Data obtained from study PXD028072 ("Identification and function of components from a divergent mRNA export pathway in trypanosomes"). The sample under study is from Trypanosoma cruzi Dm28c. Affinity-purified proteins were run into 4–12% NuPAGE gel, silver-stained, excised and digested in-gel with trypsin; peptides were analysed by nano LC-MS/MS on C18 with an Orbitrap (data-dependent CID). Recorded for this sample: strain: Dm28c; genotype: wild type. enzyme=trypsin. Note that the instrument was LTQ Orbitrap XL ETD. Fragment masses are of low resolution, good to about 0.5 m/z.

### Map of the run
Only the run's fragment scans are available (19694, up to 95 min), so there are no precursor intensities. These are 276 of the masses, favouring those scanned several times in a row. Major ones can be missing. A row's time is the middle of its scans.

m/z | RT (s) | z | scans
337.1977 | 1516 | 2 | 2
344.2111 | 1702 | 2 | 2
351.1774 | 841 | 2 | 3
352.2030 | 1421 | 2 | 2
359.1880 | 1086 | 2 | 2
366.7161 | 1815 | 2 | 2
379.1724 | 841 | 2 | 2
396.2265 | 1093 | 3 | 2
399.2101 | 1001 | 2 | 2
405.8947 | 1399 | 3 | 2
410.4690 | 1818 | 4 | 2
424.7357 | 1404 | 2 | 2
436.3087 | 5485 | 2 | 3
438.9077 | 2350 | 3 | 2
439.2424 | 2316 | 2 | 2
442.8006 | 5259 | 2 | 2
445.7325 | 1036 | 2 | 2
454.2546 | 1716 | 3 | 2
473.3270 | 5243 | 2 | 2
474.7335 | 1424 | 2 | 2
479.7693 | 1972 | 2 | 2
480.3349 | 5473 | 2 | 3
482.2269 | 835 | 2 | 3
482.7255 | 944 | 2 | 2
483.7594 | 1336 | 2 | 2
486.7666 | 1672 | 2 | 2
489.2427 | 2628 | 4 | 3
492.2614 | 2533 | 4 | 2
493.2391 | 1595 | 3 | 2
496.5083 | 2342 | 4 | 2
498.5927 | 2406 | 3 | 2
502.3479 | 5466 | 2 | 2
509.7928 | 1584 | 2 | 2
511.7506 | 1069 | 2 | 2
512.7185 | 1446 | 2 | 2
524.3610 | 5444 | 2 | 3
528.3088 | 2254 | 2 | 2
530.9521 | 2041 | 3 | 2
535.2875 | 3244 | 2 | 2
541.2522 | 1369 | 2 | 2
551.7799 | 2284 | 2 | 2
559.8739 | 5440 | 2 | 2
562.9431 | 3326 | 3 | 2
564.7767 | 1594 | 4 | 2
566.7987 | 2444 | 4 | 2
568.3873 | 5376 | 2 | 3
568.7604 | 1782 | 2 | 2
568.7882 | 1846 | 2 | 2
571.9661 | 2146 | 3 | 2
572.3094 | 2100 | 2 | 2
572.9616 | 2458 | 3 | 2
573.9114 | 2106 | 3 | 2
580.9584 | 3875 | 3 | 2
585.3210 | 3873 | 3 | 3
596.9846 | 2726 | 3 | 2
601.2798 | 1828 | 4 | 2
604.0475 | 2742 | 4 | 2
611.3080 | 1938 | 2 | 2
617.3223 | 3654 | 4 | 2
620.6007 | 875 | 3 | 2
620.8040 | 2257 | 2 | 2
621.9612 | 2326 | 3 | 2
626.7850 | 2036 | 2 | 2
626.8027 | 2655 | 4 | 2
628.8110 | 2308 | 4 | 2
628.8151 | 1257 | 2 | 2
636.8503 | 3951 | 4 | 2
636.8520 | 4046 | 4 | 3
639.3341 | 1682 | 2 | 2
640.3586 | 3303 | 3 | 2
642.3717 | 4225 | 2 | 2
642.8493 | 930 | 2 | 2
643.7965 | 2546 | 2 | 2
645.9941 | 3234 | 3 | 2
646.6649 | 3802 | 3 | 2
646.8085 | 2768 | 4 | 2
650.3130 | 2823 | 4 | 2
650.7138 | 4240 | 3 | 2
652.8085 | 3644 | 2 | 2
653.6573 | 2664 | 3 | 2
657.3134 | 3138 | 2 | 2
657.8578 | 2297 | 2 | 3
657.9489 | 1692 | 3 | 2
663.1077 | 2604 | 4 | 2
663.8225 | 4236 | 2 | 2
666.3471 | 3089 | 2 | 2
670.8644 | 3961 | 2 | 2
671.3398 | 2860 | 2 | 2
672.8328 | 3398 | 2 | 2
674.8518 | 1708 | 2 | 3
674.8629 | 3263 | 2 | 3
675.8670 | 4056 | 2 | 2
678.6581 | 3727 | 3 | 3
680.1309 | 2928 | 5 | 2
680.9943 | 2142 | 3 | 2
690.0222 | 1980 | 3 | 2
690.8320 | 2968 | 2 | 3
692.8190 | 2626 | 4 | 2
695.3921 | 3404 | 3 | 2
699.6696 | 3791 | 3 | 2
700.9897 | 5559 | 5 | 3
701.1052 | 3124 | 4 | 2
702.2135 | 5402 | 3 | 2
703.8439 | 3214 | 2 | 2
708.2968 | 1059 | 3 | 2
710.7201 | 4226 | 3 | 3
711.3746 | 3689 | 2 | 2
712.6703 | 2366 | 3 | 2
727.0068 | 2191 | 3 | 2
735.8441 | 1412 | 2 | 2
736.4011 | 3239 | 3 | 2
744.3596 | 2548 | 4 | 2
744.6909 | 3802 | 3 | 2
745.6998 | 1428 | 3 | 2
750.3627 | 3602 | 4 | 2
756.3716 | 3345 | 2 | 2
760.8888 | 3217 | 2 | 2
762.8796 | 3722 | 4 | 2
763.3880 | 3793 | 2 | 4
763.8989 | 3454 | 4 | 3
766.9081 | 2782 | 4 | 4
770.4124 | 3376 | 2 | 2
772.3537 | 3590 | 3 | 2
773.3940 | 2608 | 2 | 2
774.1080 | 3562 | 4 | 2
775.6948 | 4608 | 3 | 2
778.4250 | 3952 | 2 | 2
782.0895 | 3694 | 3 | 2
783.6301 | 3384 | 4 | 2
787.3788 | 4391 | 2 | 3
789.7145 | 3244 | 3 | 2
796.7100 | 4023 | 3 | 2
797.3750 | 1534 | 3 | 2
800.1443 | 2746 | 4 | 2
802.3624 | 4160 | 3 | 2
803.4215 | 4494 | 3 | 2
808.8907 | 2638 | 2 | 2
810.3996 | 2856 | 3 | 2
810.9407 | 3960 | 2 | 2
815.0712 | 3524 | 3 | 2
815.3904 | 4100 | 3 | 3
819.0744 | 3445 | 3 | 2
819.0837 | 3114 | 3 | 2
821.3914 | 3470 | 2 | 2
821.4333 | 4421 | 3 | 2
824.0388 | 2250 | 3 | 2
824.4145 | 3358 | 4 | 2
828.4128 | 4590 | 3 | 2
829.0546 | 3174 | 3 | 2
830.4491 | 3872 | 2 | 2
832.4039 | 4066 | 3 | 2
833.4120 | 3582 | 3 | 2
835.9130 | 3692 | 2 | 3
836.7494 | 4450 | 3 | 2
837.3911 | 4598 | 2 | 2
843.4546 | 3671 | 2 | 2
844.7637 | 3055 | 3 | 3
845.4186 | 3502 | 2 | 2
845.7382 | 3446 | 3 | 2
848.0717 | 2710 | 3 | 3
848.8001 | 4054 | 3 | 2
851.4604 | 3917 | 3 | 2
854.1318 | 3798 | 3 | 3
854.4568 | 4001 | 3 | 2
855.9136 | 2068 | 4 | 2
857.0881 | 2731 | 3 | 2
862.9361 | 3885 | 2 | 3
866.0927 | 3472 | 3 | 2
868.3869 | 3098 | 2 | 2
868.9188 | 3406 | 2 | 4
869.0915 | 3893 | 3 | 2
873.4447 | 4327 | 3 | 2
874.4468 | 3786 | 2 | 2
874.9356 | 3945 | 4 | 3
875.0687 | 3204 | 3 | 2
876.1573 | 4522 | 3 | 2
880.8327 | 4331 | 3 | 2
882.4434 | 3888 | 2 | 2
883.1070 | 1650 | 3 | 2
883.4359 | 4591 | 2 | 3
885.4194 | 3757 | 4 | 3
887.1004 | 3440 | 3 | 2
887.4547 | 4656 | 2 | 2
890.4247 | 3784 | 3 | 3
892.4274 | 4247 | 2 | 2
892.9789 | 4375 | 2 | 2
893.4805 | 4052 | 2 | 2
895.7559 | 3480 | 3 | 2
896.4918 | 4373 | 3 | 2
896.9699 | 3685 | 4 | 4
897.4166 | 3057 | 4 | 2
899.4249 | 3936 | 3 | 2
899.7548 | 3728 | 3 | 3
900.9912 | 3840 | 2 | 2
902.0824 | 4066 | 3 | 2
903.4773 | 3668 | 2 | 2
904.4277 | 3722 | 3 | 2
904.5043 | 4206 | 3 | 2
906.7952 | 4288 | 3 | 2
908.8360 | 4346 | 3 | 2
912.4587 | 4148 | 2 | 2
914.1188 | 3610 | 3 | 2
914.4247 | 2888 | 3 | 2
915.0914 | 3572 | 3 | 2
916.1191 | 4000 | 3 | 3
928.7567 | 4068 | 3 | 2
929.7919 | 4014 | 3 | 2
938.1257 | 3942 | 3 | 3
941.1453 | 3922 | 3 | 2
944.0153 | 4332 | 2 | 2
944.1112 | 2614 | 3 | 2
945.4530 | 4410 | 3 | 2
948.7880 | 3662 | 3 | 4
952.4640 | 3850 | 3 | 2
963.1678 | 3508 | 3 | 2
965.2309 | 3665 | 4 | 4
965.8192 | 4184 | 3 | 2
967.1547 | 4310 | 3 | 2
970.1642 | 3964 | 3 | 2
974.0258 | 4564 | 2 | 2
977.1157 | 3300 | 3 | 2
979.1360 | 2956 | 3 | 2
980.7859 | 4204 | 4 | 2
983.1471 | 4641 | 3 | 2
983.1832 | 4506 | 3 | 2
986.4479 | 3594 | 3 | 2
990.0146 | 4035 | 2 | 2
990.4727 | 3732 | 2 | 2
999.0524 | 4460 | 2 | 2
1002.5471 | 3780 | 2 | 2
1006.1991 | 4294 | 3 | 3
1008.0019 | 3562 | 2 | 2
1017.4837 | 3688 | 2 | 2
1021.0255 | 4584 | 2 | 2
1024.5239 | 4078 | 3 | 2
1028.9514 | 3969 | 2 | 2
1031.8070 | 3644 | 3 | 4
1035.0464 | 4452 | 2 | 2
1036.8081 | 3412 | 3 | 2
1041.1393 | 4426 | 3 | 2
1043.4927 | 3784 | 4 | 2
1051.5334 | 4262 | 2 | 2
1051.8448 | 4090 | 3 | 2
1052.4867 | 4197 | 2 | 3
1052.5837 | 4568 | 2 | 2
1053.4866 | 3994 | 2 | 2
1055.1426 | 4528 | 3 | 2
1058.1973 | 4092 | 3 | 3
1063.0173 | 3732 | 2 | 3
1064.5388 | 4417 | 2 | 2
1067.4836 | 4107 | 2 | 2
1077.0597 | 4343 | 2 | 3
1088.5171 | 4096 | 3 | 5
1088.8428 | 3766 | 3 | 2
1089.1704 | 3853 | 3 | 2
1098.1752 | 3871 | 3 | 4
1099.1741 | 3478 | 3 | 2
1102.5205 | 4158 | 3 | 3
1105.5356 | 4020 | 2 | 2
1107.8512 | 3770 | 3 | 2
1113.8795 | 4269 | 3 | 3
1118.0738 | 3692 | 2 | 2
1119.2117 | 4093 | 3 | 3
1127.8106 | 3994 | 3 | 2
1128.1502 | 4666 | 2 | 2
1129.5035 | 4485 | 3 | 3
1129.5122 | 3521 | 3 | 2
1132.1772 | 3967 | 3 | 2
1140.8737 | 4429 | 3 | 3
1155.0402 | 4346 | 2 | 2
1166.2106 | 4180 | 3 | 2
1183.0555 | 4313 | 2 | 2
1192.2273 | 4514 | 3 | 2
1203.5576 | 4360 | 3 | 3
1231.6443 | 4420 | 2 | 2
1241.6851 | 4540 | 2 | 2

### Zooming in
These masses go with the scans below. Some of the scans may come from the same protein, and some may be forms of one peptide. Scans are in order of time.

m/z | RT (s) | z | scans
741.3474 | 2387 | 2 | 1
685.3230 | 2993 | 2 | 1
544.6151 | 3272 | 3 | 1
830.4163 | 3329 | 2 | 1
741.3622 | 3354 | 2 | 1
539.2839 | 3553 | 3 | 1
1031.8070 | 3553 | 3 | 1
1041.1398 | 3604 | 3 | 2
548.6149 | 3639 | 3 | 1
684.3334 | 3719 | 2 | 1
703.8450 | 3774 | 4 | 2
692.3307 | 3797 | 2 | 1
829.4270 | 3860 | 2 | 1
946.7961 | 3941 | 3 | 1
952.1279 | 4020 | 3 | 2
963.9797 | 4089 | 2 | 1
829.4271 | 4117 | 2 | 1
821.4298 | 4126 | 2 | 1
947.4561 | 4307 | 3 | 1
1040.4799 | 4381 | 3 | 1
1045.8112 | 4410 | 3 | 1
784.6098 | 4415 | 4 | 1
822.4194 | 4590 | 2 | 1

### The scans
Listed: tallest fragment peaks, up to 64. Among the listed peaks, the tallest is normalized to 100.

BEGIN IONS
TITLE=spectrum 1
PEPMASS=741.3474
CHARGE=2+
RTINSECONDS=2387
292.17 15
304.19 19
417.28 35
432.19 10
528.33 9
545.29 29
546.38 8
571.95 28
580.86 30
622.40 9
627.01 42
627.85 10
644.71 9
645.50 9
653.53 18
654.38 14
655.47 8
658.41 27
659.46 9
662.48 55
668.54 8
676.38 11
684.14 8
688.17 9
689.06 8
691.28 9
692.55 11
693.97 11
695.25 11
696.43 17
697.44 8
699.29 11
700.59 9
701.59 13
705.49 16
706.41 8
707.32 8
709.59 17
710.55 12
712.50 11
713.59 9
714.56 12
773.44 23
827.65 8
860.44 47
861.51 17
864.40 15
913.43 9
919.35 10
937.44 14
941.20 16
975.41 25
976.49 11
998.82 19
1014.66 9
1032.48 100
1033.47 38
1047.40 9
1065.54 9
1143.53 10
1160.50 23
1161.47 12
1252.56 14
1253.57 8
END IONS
Fragment ions:
mz,ion
417.28,y3+ +LER
545.29,y4+ +Q
658.41,y5+ +L
773.44,y6+ +D
860.44,y7+ +S
975.41,y8+ +D
1032.48,y9+ +G
580.86,y10++ +Q
662.48,y11++ +Y
622.40,b6+
937.44,b9+ +SDL
1065.54,b10+ +Q
528.33,y4-NH3+
1143.53,y10-NH3+
432.19,b4-H2O+
691.28,b7-H2O+
919.35,b9-H2O+
1047.40,b10-H2O+
304.19,y2+ or b3-H2O+
1160.50,y10+ or b11-H2O+
546.38,y4+ 13C
659.46,y5+ 13C
861.51,y7+ 13C
976.49,y8+ 13C
1033.47,y9+ 13C
Candidate: GTYQGDSDLQLER
ID confidence: near certain
From: Tubulin beta chain (P08562)

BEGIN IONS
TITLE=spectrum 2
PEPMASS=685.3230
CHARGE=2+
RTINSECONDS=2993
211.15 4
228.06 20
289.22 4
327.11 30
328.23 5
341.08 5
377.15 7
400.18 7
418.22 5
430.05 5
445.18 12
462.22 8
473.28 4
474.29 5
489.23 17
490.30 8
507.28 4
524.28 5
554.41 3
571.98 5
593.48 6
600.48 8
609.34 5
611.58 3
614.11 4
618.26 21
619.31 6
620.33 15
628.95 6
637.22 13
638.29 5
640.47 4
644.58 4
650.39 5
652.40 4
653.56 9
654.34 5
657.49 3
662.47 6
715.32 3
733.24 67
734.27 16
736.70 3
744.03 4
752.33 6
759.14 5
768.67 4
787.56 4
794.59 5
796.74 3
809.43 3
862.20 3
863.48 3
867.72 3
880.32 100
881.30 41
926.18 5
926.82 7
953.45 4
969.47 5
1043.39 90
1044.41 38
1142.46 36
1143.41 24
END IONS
Fragment ions:
mz,ion
289.22,y3+ +GGR
418.22,y4+ +T(fo)
489.23,y5+ +A
618.26,y6+ +E
733.24,y7+ +D
880.32,y8+ +F
1043.39,y9+ +Y
1142.46,y10+ +V
228.06,b2+ +IN
327.11,b3+ +V
637.22,b5+ +YF
752.33,b6+ +D
400.18,y4-H2O+
715.32,y7-H2O+
211.15,b2-NH3+
473.28,b4-NH3+
620.33,b5-NH3+
462.22,a4+
609.34,a5+
638.29,b5+ 13C
1044.41,y9+ 13C
1143.41,y10+ 13C
Candidate: INVYFDEAT(fo)GGR
ID confidence: very likely
From: Tubulin beta chain (P08562)

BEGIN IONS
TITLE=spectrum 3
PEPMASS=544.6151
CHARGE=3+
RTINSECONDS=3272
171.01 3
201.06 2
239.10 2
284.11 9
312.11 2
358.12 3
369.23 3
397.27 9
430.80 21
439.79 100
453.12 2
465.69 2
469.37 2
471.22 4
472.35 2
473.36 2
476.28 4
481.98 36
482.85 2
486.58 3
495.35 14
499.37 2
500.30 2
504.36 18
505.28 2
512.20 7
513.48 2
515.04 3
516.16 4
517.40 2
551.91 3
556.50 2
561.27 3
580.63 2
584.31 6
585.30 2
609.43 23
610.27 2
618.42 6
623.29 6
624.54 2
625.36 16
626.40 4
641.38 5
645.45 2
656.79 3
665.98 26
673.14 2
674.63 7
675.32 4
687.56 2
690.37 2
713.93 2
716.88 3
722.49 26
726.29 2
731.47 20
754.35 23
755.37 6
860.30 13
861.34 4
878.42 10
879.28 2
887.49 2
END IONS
Fragment ions:
mz,ion
476.28,y4+
623.29,y5+ +M(ox)
312.11,y5++
878.42,y8+ +PGT
439.79,y8++
504.36,y9++ +E
618.42,y11++ +DL
731.47,y13++ +LI
171.01,b2+ +AV
284.11,b3+ +L
397.27,b4+ +I
512.20,b5+ +D
625.36,b6+ +L
754.35,b7+ +E
430.80,y8-H2O++
495.35,y9-H2O++
609.43,y11-H2O++
665.98,y12-H2O++
722.49,y13-H2O++
626.40,b6+ 13C
755.37,b7+ 13C
879.28,y8+ 13C
Candidate: AVLIDLEPGTM(ox)DSVR
ID confidence: near certain
From: Tubulin beta chain (P08562)

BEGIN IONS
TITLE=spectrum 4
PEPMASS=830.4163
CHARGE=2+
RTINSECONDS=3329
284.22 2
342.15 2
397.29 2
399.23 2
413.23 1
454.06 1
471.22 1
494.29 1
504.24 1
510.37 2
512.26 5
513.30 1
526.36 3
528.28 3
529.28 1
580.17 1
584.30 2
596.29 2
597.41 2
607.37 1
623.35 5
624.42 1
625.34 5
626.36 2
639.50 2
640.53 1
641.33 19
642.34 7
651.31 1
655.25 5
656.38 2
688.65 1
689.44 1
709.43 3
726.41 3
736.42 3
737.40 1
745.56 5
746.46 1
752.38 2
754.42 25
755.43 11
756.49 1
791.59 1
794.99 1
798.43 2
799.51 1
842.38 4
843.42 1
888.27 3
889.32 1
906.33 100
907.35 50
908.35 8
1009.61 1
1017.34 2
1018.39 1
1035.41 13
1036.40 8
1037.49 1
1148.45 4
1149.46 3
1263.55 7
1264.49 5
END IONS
Against scan 3, this peptide measures about 27.99 Da heavier. The peaks in common include that scan's b4+, b5+, b6+ and b7+. Shifted by that mass, divided by the ion's charge: that scan's y8+ to 906.33, y13++ to 745.56.
Fragment ions:
mz,ion
752.38,y6+
906.33,y8+ +PG
1035.41,y9+ +E
1148.45,y10+ +L
1263.55,y11+ +D
745.56,y13++ +LI
397.29,b4+
512.26,b5+ +D
625.34,b6+ +L
754.42,b7+ +E
888.27,y8-H2O+
623.35,y11-H2O++
736.42,b7-H2O+
726.41,a7+
513.30,b5+ 13C
626.36,b6+ 13C
737.40,b7-H2O+ 13C
755.43,b7+ 13C
907.35,y8+ 13C
1036.40,y9+ 13C
1264.49,y11+ 13C
Candidate: AVLIDLEPGTM(ox)DS(fo)VR
ID confidence: likely
Runners-up: AVLIDLEPGT(fo)M(ox)DSVR [long shot]
Too few site-determining ions to place the modification firmly.
From: Tubulin beta chain (P08562)

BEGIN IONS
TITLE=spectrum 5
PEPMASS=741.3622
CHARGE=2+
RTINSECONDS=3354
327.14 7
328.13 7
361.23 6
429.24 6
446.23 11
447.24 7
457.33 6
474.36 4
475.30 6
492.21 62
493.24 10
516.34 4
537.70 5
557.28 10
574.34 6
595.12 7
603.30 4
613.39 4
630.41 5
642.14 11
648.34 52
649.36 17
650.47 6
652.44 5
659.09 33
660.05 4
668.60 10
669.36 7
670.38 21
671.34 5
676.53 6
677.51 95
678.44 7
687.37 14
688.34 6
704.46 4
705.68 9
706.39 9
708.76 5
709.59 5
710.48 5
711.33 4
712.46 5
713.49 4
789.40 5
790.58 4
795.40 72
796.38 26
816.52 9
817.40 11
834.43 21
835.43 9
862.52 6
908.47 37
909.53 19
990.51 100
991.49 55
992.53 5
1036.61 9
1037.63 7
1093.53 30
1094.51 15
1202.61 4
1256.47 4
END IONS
Fragment ions:
mz,ion
492.21,y4+
648.34,y5+ +R
795.40,y6+ +F
908.47,y7+ +I
1036.61,y8+ +Q
1093.53,y9+ +G
677.51,y11++ +PY
446.23,b5+
574.34,b6+ +Q
687.37,b7+ +I
834.43,b8+ +F
990.51,b9+ +R
1202.61,b11+ +PD
659.09,b12++ +N
630.41,y5-H2O+
429.24,b5-NH3+
557.28,b6-NH3+
670.38,b7-NH3+
816.52,b8-H2O+
817.40,b8-NH3+
361.23,a4+
493.24,y4+ 13C
649.36,y5+ 13C
671.34,b7-NH3+ 13C
688.34,b7+ 13C
796.38,y6+ 13C
835.43,b8+ 13C
909.53,y7+ 13C
991.49,b9+ 13C
1037.63,y8+ 13C
1094.51,y9+ 13C
Candidate: AGPYGQIFRPDNF
ID confidence: near certain
From: Tubulin beta chain (P08562)

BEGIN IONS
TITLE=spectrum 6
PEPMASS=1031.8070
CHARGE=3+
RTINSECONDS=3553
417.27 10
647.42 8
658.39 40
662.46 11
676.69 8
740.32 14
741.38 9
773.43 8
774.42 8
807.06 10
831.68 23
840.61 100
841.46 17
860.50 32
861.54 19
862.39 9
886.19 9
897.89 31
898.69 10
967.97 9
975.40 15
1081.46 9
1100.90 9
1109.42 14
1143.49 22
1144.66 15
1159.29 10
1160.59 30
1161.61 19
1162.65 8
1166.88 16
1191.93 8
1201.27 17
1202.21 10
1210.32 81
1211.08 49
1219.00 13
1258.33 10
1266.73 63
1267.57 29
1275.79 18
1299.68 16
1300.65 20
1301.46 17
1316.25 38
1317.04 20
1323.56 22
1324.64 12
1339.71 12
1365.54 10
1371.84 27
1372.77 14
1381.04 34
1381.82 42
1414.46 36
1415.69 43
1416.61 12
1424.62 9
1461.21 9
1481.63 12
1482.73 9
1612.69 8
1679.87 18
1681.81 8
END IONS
Against scan 1, the neutral mass is about 1611.72 Da heavier. Recurring here: scan 1's y3+, y5+, y6+, y7+, y8+ and y11++.
Fragment ions:
mz,ion
417.27,y3+ +LER
658.39,y5+ +LQ
773.43,y6+ +D
860.50,y7+ +S
975.40,y8+ +D
1160.59,y10+ +QG
1323.56,y11+ +Y
662.46,y11++
1424.62,y12+ +T
1481.63,y13+ +G
1679.87,y15+ +PT
840.61,y15++
897.89,y16++ +D
1166.88,y21++
1210.32,y22++ +S
1266.73,y23++ +I
1316.25,y24++ +V
1381.04,y25++ +E
1143.49,b9+
1299.68,b11+ +GV
1414.46,b12+ +D
1612.69,b14+ +PT
807.06,b14++
886.19,b16++ +GT
1219.00,b22++
1201.27,y22-H2O++
1371.84,y25-H2O++
647.42,a5+
861.54,y7+ 13C
1144.66,b9+ 13C
1161.61,y10+ 13C
1324.64,y11+ 13C
1482.73,y13+ 13C
Candidate: FWEVISDEHGVDPTGTYQGDSDLQLER
ID confidence: near certain
From: Tubulin beta chain (P08562)

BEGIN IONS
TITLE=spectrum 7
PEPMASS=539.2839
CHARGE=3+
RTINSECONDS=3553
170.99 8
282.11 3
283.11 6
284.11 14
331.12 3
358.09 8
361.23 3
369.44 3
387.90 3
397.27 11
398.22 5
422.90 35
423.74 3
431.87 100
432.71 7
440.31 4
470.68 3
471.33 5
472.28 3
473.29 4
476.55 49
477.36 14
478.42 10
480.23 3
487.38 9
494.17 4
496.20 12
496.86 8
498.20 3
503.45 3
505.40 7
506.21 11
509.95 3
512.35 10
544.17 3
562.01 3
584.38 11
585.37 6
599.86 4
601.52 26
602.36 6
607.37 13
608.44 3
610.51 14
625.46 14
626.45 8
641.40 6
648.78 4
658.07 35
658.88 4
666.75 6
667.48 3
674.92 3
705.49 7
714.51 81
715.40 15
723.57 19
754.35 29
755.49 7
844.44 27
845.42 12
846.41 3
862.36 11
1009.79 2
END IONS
Relative to scan 3, this peptide measures about 15.99 Da lighter. Shared peaks include that scan's b2+, b3+, b4+, b5+, b6+, b7+ and y4+. Shifted by that mass, divided by the ion's charge: scan 3's y5+ to 607.37, y8+ to 862.36, y8++ to 431.87, y11++ to 610.51, y13++ to 723.57.
Fragment ions:
mz,ion
361.23,y3+ +SVR
476.55,y4+ +D
607.37,y5+ +M
862.36,y8+ +PGT
431.87,y8++
610.51,y11++ +DLE
666.75,y12++ +I
723.57,y13++ +L
170.99,b2+ +AV
284.11,b3+ +L
397.27,b4+ +I
512.35,b5+ +D
625.46,b6+ +L
754.35,b7+ +E
505.40,b10++ +PGT
844.44,y8-H2O+
422.90,y8-H2O++
487.38,y9-H2O++
601.52,y11-H2O++
658.07,y12-H2O++
714.51,y13-H2O++
496.20,y9++ or b10-H2O++
477.36,y4+ 13C
608.44,y5+ 13C
626.45,b6+ 13C
755.49,b7+ 13C
845.42,y8-H2O+ 13C
Candidate: AVLIDLEPGTMDSVR
ID confidence: near certain
From: Tubulin beta chain (P08562)

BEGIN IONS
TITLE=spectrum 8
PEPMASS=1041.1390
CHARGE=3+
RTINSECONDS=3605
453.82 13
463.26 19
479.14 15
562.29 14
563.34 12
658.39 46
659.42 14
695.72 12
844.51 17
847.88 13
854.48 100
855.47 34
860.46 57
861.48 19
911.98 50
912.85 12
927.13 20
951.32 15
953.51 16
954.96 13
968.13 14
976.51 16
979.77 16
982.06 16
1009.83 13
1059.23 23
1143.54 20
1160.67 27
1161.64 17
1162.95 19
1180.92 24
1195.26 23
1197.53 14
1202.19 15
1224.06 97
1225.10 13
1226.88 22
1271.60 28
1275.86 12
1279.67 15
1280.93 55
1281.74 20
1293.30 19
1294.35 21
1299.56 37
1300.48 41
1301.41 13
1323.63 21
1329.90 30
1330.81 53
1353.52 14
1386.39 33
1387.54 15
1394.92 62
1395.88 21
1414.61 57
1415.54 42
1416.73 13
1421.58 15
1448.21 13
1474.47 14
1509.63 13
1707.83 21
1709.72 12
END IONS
Compared with scan 6, this peptide measures about 28.00 Da heavier. The peaks in common include scan 6's b9+, b11+, b12+, y5+, y7+, y10+ and y11+. Shifted by that mass, divided by the ion's charge: that scan's y13+ to 1509.63, y15+ to 1707.83, y15++ to 854.48, y16++ to 911.98, y21++ to 1180.92.
Fragment ions:
mz,ion
658.39,y5+
860.46,y7+ +SD
1160.67,y10+ +QGD
1323.63,y11+ +Y
1509.63,y13+ +GT(fo)
1707.83,y15+ +PT
854.48,y15++
911.98,y16++ +D
1180.92,y21++
1224.06,y22++ +S
1280.93,y23++ +I
1394.92,y25++ +EV
463.26,b3+ +FWE
562.29,b4+ +V
1143.54,b9+
1299.56,b11+ +GV
1414.61,b12+ +D
1353.52,b24++
1474.47,b26++ +LE
1271.60,a11+ or y23-H2O++
659.42,y5+ 13C
861.48,y7+ 13C
1161.64,y10+ 13C
1415.54,b12+ 13C
Candidate: FWEVISDEHGVDPTGT(fo)YQGDSDLQLER
ID confidence: likely
Runners-up: FWEVISDEHGVDPT(fo)GTYQGDSDLQLER [long shot]
Too few site-determining ions to place the modification firmly.
From: Tubulin beta chain (P08562)

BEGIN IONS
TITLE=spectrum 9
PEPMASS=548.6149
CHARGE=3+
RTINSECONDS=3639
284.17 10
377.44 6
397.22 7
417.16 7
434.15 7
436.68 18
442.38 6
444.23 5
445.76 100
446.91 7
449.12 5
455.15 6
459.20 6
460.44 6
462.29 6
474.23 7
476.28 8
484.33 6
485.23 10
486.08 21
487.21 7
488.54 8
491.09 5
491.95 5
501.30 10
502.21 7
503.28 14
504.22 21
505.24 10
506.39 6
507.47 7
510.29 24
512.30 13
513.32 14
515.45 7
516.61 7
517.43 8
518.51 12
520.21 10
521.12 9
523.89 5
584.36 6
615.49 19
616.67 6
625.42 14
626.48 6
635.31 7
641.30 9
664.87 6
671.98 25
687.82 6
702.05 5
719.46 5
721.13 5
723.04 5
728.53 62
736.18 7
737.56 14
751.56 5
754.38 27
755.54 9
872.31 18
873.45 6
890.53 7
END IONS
Compared with scan 7, this peptide measures about 27.99 Da heavier. Recurring here: scan 7's b3+, b5+, b6+ and b7+. Shifted by that mass, divided by the ion's charge: that scan's y4+ to 504.22, y5+ to 635.31, y8++ to 445.76, y13++ to 737.56.
Fragment ions:
mz,ion
504.22,y4+
635.31,y5+ +M
445.76,y8++ +PGT
510.29,y9++ +E
737.56,y13++
284.17,b3+ +AVL
512.30,b5+ +ID
625.42,b6+ +L
754.38,b7+ +E
436.68,y8-H2O++
501.30,y9-H2O++
671.98,y12-H2O++
728.53,y13-H2O++
626.48,b6+ 13C
755.54,b7+ 13C
Candidate: AVLIDLEPGTMDS(fo)VR
ID confidence: likely
From: Tubulin beta chain (P08562), if the peptide is right

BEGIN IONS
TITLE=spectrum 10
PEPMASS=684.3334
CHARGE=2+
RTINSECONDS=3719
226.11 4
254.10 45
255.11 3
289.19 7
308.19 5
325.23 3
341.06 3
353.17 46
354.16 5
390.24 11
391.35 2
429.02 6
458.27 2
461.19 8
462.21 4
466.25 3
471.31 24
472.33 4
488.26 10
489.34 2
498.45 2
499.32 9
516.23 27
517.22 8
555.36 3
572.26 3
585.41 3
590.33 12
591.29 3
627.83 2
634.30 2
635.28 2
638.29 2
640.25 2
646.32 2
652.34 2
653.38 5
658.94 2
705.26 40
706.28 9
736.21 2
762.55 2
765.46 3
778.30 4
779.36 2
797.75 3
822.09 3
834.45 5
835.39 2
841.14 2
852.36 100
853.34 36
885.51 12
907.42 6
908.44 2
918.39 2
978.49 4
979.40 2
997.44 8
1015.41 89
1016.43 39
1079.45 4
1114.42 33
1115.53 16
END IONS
Fragment ions:
mz,ion
289.19,y3+ +GGR
390.24,y4+ +T
461.19,y5+ +A
590.33,y6+ +E
705.26,y7+ +D
852.36,y8+ +F
1015.41,y9+ +Y
1114.42,y10+ +V
254.10,b2+ +(+26)-IN
353.17,b3+ +V
516.23,b4+ +Y
778.30,b6+ +FD
907.42,b7+ +E
978.49,b8+ +A
1079.45,b9+ +T
572.26,y6-H2O+
997.44,y9-H2O+
646.32,b5-NH3+
226.11,a2+
325.23,a3+
488.26,a4+
635.28,a5+
499.32,b4-NH3+ or y9-H2O++
354.16,b3+ 13C
391.35,y4+ 13C
517.22,b4+ 13C
591.29,y6+ 13C
706.28,y7+ 13C
779.36,b6+ 13C
853.34,y8+ 13C
908.44,b7+ 13C
979.40,b8+ 13C
1016.43,y9+ 13C
1115.53,y10+ 13C
Candidate: (+26)-INVYFDEATGGR
ID confidence: toss-up
From: Tubulin beta chain (P08562), if the peptide is right

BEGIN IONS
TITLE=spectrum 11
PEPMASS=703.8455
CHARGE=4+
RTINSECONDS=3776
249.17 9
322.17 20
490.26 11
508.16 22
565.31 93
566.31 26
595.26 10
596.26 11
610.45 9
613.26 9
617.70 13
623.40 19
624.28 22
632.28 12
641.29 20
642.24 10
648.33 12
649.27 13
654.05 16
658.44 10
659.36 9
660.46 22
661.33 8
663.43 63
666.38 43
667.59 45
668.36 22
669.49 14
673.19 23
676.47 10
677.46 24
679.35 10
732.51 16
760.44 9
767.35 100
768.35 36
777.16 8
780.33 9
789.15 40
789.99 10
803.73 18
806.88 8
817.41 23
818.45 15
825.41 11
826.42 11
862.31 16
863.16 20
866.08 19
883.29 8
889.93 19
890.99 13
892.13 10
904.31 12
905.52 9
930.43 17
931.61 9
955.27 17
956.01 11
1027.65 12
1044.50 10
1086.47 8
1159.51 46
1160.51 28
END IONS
Fragment ions:
mz,ion
632.28,y5+
760.44,y7+ +AG
817.41,y8+ +G
904.31,y9+ +S
732.51,b13++
789.15,b14++ +I
862.31,b15++ +F
955.27,b17++ +GQ
818.45,y8+ 13C
Candidate: AGPYGQIFRPDNFIFGQSGAGNNWAK
ID confidence: very likely
From: Tubulin beta chain (P08562)

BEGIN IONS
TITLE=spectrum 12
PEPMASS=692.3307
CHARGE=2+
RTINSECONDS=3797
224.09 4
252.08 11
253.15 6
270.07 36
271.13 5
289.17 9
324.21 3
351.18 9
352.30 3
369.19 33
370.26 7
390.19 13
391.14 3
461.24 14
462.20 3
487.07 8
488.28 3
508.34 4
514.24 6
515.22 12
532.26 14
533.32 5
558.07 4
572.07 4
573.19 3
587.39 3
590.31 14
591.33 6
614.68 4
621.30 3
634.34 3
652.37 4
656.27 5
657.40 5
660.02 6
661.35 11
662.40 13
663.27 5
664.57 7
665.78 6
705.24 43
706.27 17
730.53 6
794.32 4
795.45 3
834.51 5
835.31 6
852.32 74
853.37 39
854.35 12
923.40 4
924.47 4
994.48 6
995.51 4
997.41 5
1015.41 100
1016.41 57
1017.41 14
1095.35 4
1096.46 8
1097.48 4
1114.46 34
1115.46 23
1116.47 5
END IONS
Fragment ions: no assignments
Candidate: no peptide assigned

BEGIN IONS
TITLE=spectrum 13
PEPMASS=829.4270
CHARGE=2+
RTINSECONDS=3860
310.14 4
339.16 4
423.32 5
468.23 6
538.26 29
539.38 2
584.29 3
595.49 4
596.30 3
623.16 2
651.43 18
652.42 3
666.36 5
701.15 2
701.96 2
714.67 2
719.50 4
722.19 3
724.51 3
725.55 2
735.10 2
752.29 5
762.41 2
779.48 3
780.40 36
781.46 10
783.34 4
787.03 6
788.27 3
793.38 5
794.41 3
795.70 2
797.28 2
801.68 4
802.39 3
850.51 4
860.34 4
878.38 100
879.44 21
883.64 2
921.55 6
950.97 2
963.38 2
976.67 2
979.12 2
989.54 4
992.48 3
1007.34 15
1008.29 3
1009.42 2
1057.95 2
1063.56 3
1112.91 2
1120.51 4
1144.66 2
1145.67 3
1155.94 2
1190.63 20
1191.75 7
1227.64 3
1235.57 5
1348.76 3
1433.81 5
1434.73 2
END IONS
Relative to scan 3, this peptide measures about 26.02 Da heavier. The peaks in common include that scan's y5+ and y8+. Shifted by that mass: scan 3's b3+ to 310.14, b4+ to 423.32, b5+ to 538.26, b6+ to 651.43, b7+ to 780.40.
Fragment ions:
mz,ion
623.16,y5+
878.38,y8+ +PGT
1007.34,y9+ +E
1120.51,y10+ +L
1235.57,y11+ +D
1348.76,y12+ +I
310.14,b3+ +(+26)-AVL
423.32,b4+ +I
538.26,b5+ +D
651.43,b6+ +L
780.40,b7+ +E
860.34,y8-H2O+
762.41,b7-H2O+
539.38,b5+ 13C
652.42,b6+ 13C
879.44,y8+ 13C
1008.29,y9+ 13C
Candidate: (+26)-AVLIDLEPGTM(ox)DSVR
ID confidence: very likely
From: Tubulin beta chain (P08562)

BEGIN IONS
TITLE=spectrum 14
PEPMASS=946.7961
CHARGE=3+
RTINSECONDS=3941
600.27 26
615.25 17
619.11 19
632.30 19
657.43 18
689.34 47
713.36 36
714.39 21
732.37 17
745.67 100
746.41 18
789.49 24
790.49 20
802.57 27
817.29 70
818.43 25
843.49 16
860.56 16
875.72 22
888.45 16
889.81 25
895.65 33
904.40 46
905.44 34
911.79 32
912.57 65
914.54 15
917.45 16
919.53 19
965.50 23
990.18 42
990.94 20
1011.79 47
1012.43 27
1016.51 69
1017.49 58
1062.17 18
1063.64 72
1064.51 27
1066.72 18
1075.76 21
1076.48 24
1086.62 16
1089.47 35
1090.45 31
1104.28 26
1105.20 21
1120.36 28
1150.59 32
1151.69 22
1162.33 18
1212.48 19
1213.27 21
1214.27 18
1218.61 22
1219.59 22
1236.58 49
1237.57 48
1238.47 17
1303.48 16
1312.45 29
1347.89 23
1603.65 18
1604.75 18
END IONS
Compared with scan 11, the neutral mass is about 26.01 Da heavier. Recurring here: scan 11's y5+, y8+ and y9+. Moved by the same mass, divided by the ion's charge: that scan's b13++ to 745.67, b15++ to 875.72.
Fragment ions:
mz,ion
632.30,y5+
689.34,y6+ +G
817.29,y8+ +GA
904.40,y9+ +S
1089.47,y11+ +GQ
1236.58,y12+ +F
911.79,y17++
990.18,y18++ +R
1063.64,y19++ +F
1120.36,y20++ +I
1212.48,y22++ +GQ
914.54,y25+++ +GPY
600.27,b6+
713.36,b7+ +I
1016.51,b9+ +FR
745.67,b13++
875.72,b15++ +IF
1011.79,b18++ +GQS
1075.76,b20++ +GA
1104.28,b21++ +G
1066.72,b20-H2O++
615.25,y5-NH3+ or b11++
714.39,b7+ 13C
818.43,y8+ 13C
905.44,y9+ 13C
1237.57,y12+ 13C
Candidate: (+26)-AGPYGQIFRPDNFIFGQSGAGNNWAK
ID confidence: likely
From: Tubulin beta chain (P08562), if the peptide is right

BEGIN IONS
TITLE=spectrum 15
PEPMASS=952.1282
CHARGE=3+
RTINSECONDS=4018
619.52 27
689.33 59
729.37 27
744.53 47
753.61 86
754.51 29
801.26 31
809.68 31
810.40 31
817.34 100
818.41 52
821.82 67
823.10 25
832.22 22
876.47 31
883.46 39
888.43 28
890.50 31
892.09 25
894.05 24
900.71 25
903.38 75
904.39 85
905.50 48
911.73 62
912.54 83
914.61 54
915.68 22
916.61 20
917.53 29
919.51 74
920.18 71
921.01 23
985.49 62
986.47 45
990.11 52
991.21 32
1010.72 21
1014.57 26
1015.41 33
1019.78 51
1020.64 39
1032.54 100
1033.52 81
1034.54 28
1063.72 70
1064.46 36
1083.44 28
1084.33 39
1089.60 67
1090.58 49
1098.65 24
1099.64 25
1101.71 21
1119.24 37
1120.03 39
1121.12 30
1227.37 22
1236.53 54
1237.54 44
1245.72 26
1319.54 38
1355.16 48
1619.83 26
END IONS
Fragment ions:
mz,ion
689.33,y6+
817.34,y8+ +GA
904.39,y9+ +S
1089.60,y11+ +GQ
1236.53,y12+ +F
990.11,y18++
1063.72,y19++ +F
1120.03,y20++ +I
914.61,y25+++
729.37,b7+
876.47,b8+ +F
753.61,b13++
810.40,b14++ +I
883.46,b15++ +F
1019.78,b18++ +GQS
1083.44,b20++ +GA
1319.54,b24++
1010.72,b18-H2O++
911.73,y17++ or b16++
1014.57,b9-H2O+ or y10-H2O+
1032.54,b9+ or y10+
818.41,y8+ 13C
905.50,y9+ 13C
1090.58,y11+ 13C
1237.54,y12+ 13C
Candidate: (ac)-AGPYGQIFRPDNFIFGQSGAGNNWAK
ID confidence: long shot
From: Tubulin beta chain (P08562), if the peptide is right

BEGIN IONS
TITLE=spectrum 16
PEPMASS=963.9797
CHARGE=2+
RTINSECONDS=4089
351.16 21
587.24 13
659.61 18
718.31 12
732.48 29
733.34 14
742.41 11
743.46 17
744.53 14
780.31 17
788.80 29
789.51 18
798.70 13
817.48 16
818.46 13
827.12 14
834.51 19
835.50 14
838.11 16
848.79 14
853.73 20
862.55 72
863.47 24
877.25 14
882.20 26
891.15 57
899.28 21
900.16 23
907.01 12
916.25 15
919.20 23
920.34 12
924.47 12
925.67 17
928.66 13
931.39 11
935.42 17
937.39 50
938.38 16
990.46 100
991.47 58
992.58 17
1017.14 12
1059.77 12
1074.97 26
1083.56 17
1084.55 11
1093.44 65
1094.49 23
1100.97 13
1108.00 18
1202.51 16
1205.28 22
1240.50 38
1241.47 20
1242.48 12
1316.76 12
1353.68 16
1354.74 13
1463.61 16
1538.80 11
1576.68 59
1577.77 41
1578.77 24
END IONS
Relative to scan 5, the neutral mass is about 445.23 Da heavier. Shared peaks include scan 5's b8+, b9+ and b11+. Shifted by that mass: that scan's y4+ to 937.39 (y8+ here), y5+ to 1093.44 (y9+ here), y6+ to 1240.50 (y10+ here), y7+ to 1353.68 (y11+ here), y9+ to 1538.80 (y13+ here).
Fragment ions:
mz,ion
351.16,y3+ +FGQ
937.39,y8+
1093.44,y9+ +R
1240.50,y10+ +F
1353.68,y11+ +I
1538.80,y13+ +GQ
900.16,y15++ +PY
928.66,y16++ +G
834.51,b8+
990.46,b9+ +R
1202.51,b11+ +PD
1316.76,b12+ +N
1463.61,b13+ +F
1576.68,b14+ +I
862.55,b15++ +F
817.48,b8-NH3+
732.48,b13++ or y12-H2O++
891.15,b16++ or y15-H2O++
938.38,y8+ 13C
991.47,b9+ 13C
1094.49,y9+ 13C
1241.47,y10+ 13C
1354.74,y11+ 13C
1577.77,b14+ 13C
Candidate: AGPYGQIFRPDNFIFGQ
ID confidence: near certain
From: Tubulin beta chain (P08562)

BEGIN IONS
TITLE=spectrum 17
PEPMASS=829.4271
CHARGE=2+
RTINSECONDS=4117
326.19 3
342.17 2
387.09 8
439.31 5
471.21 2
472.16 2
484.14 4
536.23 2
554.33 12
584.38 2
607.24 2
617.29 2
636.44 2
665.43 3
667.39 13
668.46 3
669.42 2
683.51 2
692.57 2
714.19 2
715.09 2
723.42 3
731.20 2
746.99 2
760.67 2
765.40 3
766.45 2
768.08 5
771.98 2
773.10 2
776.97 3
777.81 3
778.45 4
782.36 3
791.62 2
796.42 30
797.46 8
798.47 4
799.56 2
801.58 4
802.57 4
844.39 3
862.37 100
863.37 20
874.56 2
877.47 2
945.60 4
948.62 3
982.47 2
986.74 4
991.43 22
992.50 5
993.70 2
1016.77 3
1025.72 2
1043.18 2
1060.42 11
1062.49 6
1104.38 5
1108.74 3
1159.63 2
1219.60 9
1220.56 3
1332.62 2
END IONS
Relative to scan 7, the neutral mass is about 42.01 Da heavier. Recurring here: scan 7's y5+, y8+ and y13++. Shifted by that mass: that scan's b3+ to 326.19, b4+ to 439.31, b5+ to 554.33, b6+ to 667.39, b7+ to 796.42.
Fragment ions:
mz,ion
607.24,y5+
765.40,y7+ +GT
862.37,y8+ +P
991.43,y9+ +E
1219.60,y11+ +DL
1332.62,y12+ +I
723.42,y13++ +L
326.19,b3+ +(ac)-AVL
439.31,b4+ +I
554.33,b5+ +D
667.39,b6+ +L
796.42,b7+ +E
844.39,y8-H2O+
536.23,b5-H2O+
778.45,b7-H2O+
668.46,b6+ 13C
797.46,b7+ 13C
863.37,y8+ 13C
992.50,y9+ 13C
1220.56,y11+ 13C
Candidate: (ac)-AVLIDLEPGTMDSVR
ID confidence: very likely
From: Tubulin beta chain (P08562)

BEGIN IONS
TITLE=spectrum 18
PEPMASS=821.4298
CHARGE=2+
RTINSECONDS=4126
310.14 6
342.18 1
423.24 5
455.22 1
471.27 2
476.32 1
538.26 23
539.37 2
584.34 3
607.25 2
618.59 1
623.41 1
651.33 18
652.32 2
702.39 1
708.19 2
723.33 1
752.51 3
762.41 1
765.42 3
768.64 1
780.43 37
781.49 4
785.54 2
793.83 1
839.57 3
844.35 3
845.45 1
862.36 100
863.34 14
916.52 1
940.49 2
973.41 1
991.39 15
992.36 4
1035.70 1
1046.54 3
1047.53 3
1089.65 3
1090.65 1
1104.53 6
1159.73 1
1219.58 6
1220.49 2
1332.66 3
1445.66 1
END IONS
Relative to scan 13, this peptide measures about 15.99 Da lighter. Shared peaks include scan 13's b3+, b4+, b5+, b6+ and b7+. Moved by the same mass: scan 13's y5+ to 607.25, y8+ to 862.36, y9+ to 991.39, y10+ to 1104.53, y11+ to 1219.58.
Fragment ions:
mz,ion
607.25,y5+
708.19,y6+ +T
765.42,y7+ +G
862.36,y8+ +P
991.39,y9+ +E
1104.53,y10+ +L
1219.58,y11+ +D
1332.66,y12+ +I
310.14,b3+ +(+26)-AVL
423.24,b4+ +I
538.26,b5+ +D
651.33,b6+ +L
780.43,b7+ +E
844.35,y8-H2O+
973.41,y9-H2O+
762.41,b7-H2O+
752.51,a7+
539.37,b5+ 13C
652.32,b6+ 13C
781.49,b7+ 13C
845.45,y8-H2O+ 13C
863.34,y8+ 13C
992.36,y9+ 13C
1220.49,y11+ 13C
Candidate: (+26)-AVLIDLEPGTMDSVR
ID confidence: very likely
From: Tubulin beta chain (P08562)

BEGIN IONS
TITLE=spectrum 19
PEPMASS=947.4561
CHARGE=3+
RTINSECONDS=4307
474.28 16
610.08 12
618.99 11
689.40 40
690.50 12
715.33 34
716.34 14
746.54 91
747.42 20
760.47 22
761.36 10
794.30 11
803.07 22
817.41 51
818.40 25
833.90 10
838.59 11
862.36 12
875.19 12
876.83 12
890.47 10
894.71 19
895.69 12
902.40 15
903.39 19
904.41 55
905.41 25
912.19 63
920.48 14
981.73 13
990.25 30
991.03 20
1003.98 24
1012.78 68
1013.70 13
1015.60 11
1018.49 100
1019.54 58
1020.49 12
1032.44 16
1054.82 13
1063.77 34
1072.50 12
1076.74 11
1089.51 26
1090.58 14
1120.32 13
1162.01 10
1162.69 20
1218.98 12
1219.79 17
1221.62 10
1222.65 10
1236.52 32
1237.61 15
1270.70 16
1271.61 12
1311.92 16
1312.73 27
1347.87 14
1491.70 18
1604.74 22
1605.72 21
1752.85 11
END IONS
Compared with scan 11, this peptide measures about 27.99 Da heavier. Shared peaks include that scan's y7+, y8+ and y9+. Shifted by that mass, divided by the ion's charge: that scan's b13++ to 746.54, b14++ to 803.07.
Fragment ions:
mz,ion
689.40,y6+
760.47,y7+ +A
817.41,y8+ +G
904.41,y9+ +S
1032.44,y10+ +Q
1089.51,y11+ +G
1236.52,y12+ +F
618.99,y12++
912.19,y17++
990.25,y18++ +R
1063.77,y19++ +F
1120.32,y20++ +I
474.28,b5+
715.33,b7+ +QI
862.36,b8+ +F
1018.49,b9+ +R
1491.70,b13+
746.54,b13++
1604.74,b14+ +I
803.07,b14++
876.83,b15++ +F
1012.78,b18++ +GQS
1076.74,b20++ +GA
1162.01,b22++ +GN
1218.98,b23++ +N
1347.87,b25++ +WA
1072.50,y11-NH3+
690.50,y6+ 13C
716.34,b7+ 13C
761.36,y7+ 13C
818.40,y8+ 13C
905.41,y9+ 13C
1019.54,b9+ 13C
1090.58,y11+ 13C
1237.61,y12+ 13C
1605.72,b14+ 13C
Candidate: (fo)-AGPYGQIFRPDNFIFGQSGAGNNWAK
ID confidence: likely
From: Tubulin beta chain (P08562), if the peptide is right

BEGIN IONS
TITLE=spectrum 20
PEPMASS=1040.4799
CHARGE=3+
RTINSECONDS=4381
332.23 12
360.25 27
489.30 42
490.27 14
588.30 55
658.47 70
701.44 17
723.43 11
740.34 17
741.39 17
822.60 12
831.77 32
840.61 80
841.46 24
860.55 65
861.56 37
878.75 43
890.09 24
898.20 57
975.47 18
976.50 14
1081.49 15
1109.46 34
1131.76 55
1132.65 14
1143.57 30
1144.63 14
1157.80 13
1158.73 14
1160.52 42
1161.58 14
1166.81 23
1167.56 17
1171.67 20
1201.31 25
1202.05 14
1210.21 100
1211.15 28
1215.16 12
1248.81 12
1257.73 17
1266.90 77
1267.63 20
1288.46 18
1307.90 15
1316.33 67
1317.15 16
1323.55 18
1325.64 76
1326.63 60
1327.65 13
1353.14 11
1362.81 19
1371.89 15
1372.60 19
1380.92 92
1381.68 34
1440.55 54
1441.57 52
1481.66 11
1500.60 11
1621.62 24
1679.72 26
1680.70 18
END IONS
Relative to scan 6, the neutral mass is about 26.02 Da heavier. The peaks in common include that scan's y15+, y15++, y16++, y21++, y22++, y23++, y24++ and y25++. Moved by the same mass: scan 6's b11+ to 1325.64, b12+ to 1440.55.
Fragment ions:
mz,ion
658.47,y5+
860.55,y7+ +SD
975.47,y8+ +D
1160.52,y10+ +QG
1323.55,y11+ +Y
1481.66,y13+ +GT
1679.72,y15+ +PT
840.61,y15++
898.20,y16++ +D
1109.46,y20++
1166.81,y21++ +D
1210.21,y22++ +S
1266.90,y23++ +I
1316.33,y24++ +V
1380.92,y25++ +E
360.25,b2+ +(+26)-FW
489.30,b3+ +E
588.30,b4+ +V
701.44,b5+ +I
1325.64,b11+
1440.55,b12+ +D
1288.46,b23++
1143.57,y10-NH3+
1257.73,y23-H2O++
1371.89,y25-H2O++
890.09,b16-H2O++
332.23,a2+
490.27,b3+ 13C
861.56,y7+ 13C
976.50,y8+ 13C
1144.63,y10-NH3+ 13C
1161.58,y10+ 13C
1326.63,b11+ 13C
1441.57,b12+ 13C
1680.70,y15+ 13C
Candidate: (+26)-FWEVISDEHGVDPTGTYQGDSDLQLER
ID confidence: very likely
From: Tubulin beta chain (P08562)

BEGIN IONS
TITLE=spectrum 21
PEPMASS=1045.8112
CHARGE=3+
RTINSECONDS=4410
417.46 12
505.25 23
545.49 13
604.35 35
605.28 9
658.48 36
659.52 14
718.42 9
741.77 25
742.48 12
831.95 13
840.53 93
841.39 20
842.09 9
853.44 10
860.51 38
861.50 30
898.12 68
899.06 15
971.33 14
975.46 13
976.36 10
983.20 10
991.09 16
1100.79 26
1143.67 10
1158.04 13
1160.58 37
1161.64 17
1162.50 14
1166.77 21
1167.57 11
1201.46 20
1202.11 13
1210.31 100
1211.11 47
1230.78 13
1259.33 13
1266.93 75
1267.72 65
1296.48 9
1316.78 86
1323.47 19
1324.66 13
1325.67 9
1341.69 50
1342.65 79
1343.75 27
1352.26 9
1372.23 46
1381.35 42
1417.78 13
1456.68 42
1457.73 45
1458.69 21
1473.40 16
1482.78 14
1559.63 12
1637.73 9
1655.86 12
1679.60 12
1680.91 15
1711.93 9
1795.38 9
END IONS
Compared with scan 6, this peptide measures about 42.01 Da heavier. Shared peaks include that scan's y7+, y8+, y10+, y15++, y16++, y21++, y22++ and y23++. Shifted by that mass: scan 6's b11+ to 1341.69, b12+ to 1456.68.
Fragment ions:
mz,ion
545.49,y4+
658.48,y5+ +L
860.51,y7+ +SD
975.46,y8+ +D
1160.58,y10+ +QG
741.77,y13++ +GTY
840.53,y15++ +PT
898.12,y16++ +D
1166.77,y21++
1210.31,y22++ +S
1266.93,y23++ +I
983.20,y26+++ +WEV
505.25,b3+ +(ac)-FWE
604.35,b4+ +V
1341.69,b11+
1456.68,b12+ +D
1711.93,b15+ +PTG
1296.48,b23++
1143.67,y10-NH3+
1230.78,b22-H2O++
605.28,b4+ 13C
659.52,y5+ 13C
976.36,y8+ 13C
1161.64,y10+ 13C
1457.73,b12+ 13C
Candidate: (ac)-FWEVISDEHGVDPTGTYQGDSDLQLER
ID confidence: likely
From: Tubulin beta chain (P08562), if the peptide is right

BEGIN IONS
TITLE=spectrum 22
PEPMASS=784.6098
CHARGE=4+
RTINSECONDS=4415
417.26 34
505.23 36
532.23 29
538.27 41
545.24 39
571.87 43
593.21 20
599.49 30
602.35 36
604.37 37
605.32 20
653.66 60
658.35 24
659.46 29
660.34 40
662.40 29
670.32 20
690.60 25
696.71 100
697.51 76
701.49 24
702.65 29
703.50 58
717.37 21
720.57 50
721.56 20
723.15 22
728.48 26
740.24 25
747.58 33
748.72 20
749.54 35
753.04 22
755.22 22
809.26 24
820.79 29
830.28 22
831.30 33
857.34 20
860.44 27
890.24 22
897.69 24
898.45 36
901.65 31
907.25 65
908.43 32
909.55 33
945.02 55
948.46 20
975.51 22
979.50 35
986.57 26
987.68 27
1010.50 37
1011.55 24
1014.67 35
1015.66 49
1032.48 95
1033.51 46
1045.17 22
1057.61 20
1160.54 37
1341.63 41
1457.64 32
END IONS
Against scan 6, this peptide measures about 42.01 Da heavier. Recurring here: scan 6's y3+, y5+, y7+, y8+ and y10+. Moved by the same mass, divided by the ion's charge: scan 6's b11+ to 1341.63, b16++ to 907.25.
Fragment ions:
mz,ion
417.26,y3+ +LER
545.24,y4+ +Q
658.35,y5+ +L
860.44,y7+ +SD
975.51,y8+ +D
1032.48,y9+ +G
1160.54,y10+ +Q
696.71,y19+++
505.23,b3+ +(ac)-FWE
604.37,b4+ +V
717.37,b5+ +I
593.21,b9++
1341.63,b11+ +GV
907.25,b16++
662.40,y11++ or b11-H2O++
605.32,b4+ 13C
1033.51,y9+ 13C
Candidate: (ac)-FWEVISDEHGVDPTGTYQGDSDLQLER
ID confidence: very likely
From: Tubulin beta chain (P08562)

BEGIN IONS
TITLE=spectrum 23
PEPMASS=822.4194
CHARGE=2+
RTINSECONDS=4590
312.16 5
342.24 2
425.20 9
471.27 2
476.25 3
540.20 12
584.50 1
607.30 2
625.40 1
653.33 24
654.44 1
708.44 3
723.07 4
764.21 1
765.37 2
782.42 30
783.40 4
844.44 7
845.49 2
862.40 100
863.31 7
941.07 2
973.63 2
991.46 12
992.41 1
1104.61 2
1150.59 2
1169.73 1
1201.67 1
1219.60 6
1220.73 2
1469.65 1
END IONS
Against scan 7, this peptide measures about 27.99 Da heavier. The peaks in common include that scan's y4+, y5+ and y8+. Moved by the same mass: scan 7's b3+ to 312.16, b4+ to 425.20, b5+ to 540.20, b6+ to 653.33, b7+ to 782.42.
Fragment ions:
mz,ion
476.25,y4+
607.30,y5+ +M
708.44,y6+ +T
862.40,y8+ +PG
991.46,y9+ +E
1104.61,y10+ +L
1219.60,y11+ +D
312.16,b3+ +(fo)-AVL
425.20,b4+ +I
540.20,b5+ +D
653.33,b6+ +L
782.42,b7+ +E
1469.65,b14+
844.44,y8-H2O+
973.63,y9-H2O+
1150.59,b11-H2O+
654.44,b6+ 13C
783.40,b7+ 13C
845.49,y8-H2O+ 13C
863.31,y8+ 13C
992.41,y9+ 13C
1220.73,y11+ 13C
Candidate: (fo)-AVLIDLEPGTMDSVR
ID confidence: very likely
From: Tubulin beta chain (P08562)

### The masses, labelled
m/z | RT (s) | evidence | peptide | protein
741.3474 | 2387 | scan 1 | GTYQGDSDLQLER | Tubulin beta chain (P08562)
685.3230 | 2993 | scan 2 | INVYFDEAT(fo)GGR | Tubulin beta chain (P08562)
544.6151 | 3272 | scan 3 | AVLIDLEPGTM(ox)DSVR | Tubulin beta chain (P08562)
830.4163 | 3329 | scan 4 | AVLIDLEPGTM(ox)DS(fo)VR (site uncertain) | Tubulin beta chain (P08562)
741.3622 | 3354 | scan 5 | AGPYGQIFRPDNF | Tubulin beta chain (P08562)
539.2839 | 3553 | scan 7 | AVLIDLEPGTMDSVR | Tubulin beta chain (P08562)
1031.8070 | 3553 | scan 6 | FWEVISDEHGVDPTGTYQGDSDLQLER | Tubulin beta chain (P08562)
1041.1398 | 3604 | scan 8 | FWEVISDEHGVDPTGT(fo)YQGDSDLQLER (site uncertain) | Tubulin beta chain (P08562)
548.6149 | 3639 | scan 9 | AVLIDLEPGTMDS(fo)VR (uncertain) | Tubulin beta chain (P08562), if the peptide is right
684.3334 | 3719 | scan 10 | (+26)-INVYFDEATGGR (uncertain) | Tubulin beta chain (P08562), if the peptide is right
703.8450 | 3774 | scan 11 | AGPYGQIFRPDNFIFGQSGAGNNWAK | Tubulin beta chain (P08562)
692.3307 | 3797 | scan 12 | no label | -
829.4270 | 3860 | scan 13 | (+26)-AVLIDLEPGTM(ox)DSVR | Tubulin beta chain (P08562)
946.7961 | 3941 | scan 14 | (+26)-AGPYGQIFRPDNFIFGQSGAGNNWAK (uncertain) | Tubulin beta chain (P08562), if the peptide is right
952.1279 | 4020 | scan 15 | (ac)-AGPYGQIFRPDNFIFGQSGAGNNWAK (only a guess) | Tubulin beta chain (P08562), if the peptide is right
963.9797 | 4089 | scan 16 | AGPYGQIFRPDNFIFGQ | Tubulin beta chain (P08562)
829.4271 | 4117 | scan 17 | (ac)-AVLIDLEPGTMDSVR | Tubulin beta chain (P08562)
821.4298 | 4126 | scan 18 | (+26)-AVLIDLEPGTMDSVR | Tubulin beta chain (P08562)
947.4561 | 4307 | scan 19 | (fo)-AGPYGQIFRPDNFIFGQSGAGNNWAK (uncertain) | Tubulin beta chain (P08562), if the peptide is right
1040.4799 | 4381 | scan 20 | (+26)-FWEVISDEHGVDPTGTYQGDSDLQLER | Tubulin beta chain (P08562)
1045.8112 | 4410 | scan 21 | (ac)-FWEVISDEHGVDPTGTYQGDSDLQLER (uncertain) | Tubulin beta chain (P08562), if the peptide is right
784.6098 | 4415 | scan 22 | (ac)-FWEVISDEHGVDPTGTYQGDSDLQLER | Tubulin beta chain (P08562)
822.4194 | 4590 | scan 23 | (fo)-AVLIDLEPGTMDSVR | Tubulin beta chain (P08562)

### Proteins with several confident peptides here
- Scans 1, 2, 3, 4, 5, 6, 7, 8, 11, 13, 16, 17, 18, 20, 22 and 23: 7 peptides of Tubulin beta chain (P08562). These scans cover residues 20-58 and 63-103 of its 442 residues. Scans 9, 10, 14, 15, 19 and 21 may belong here too.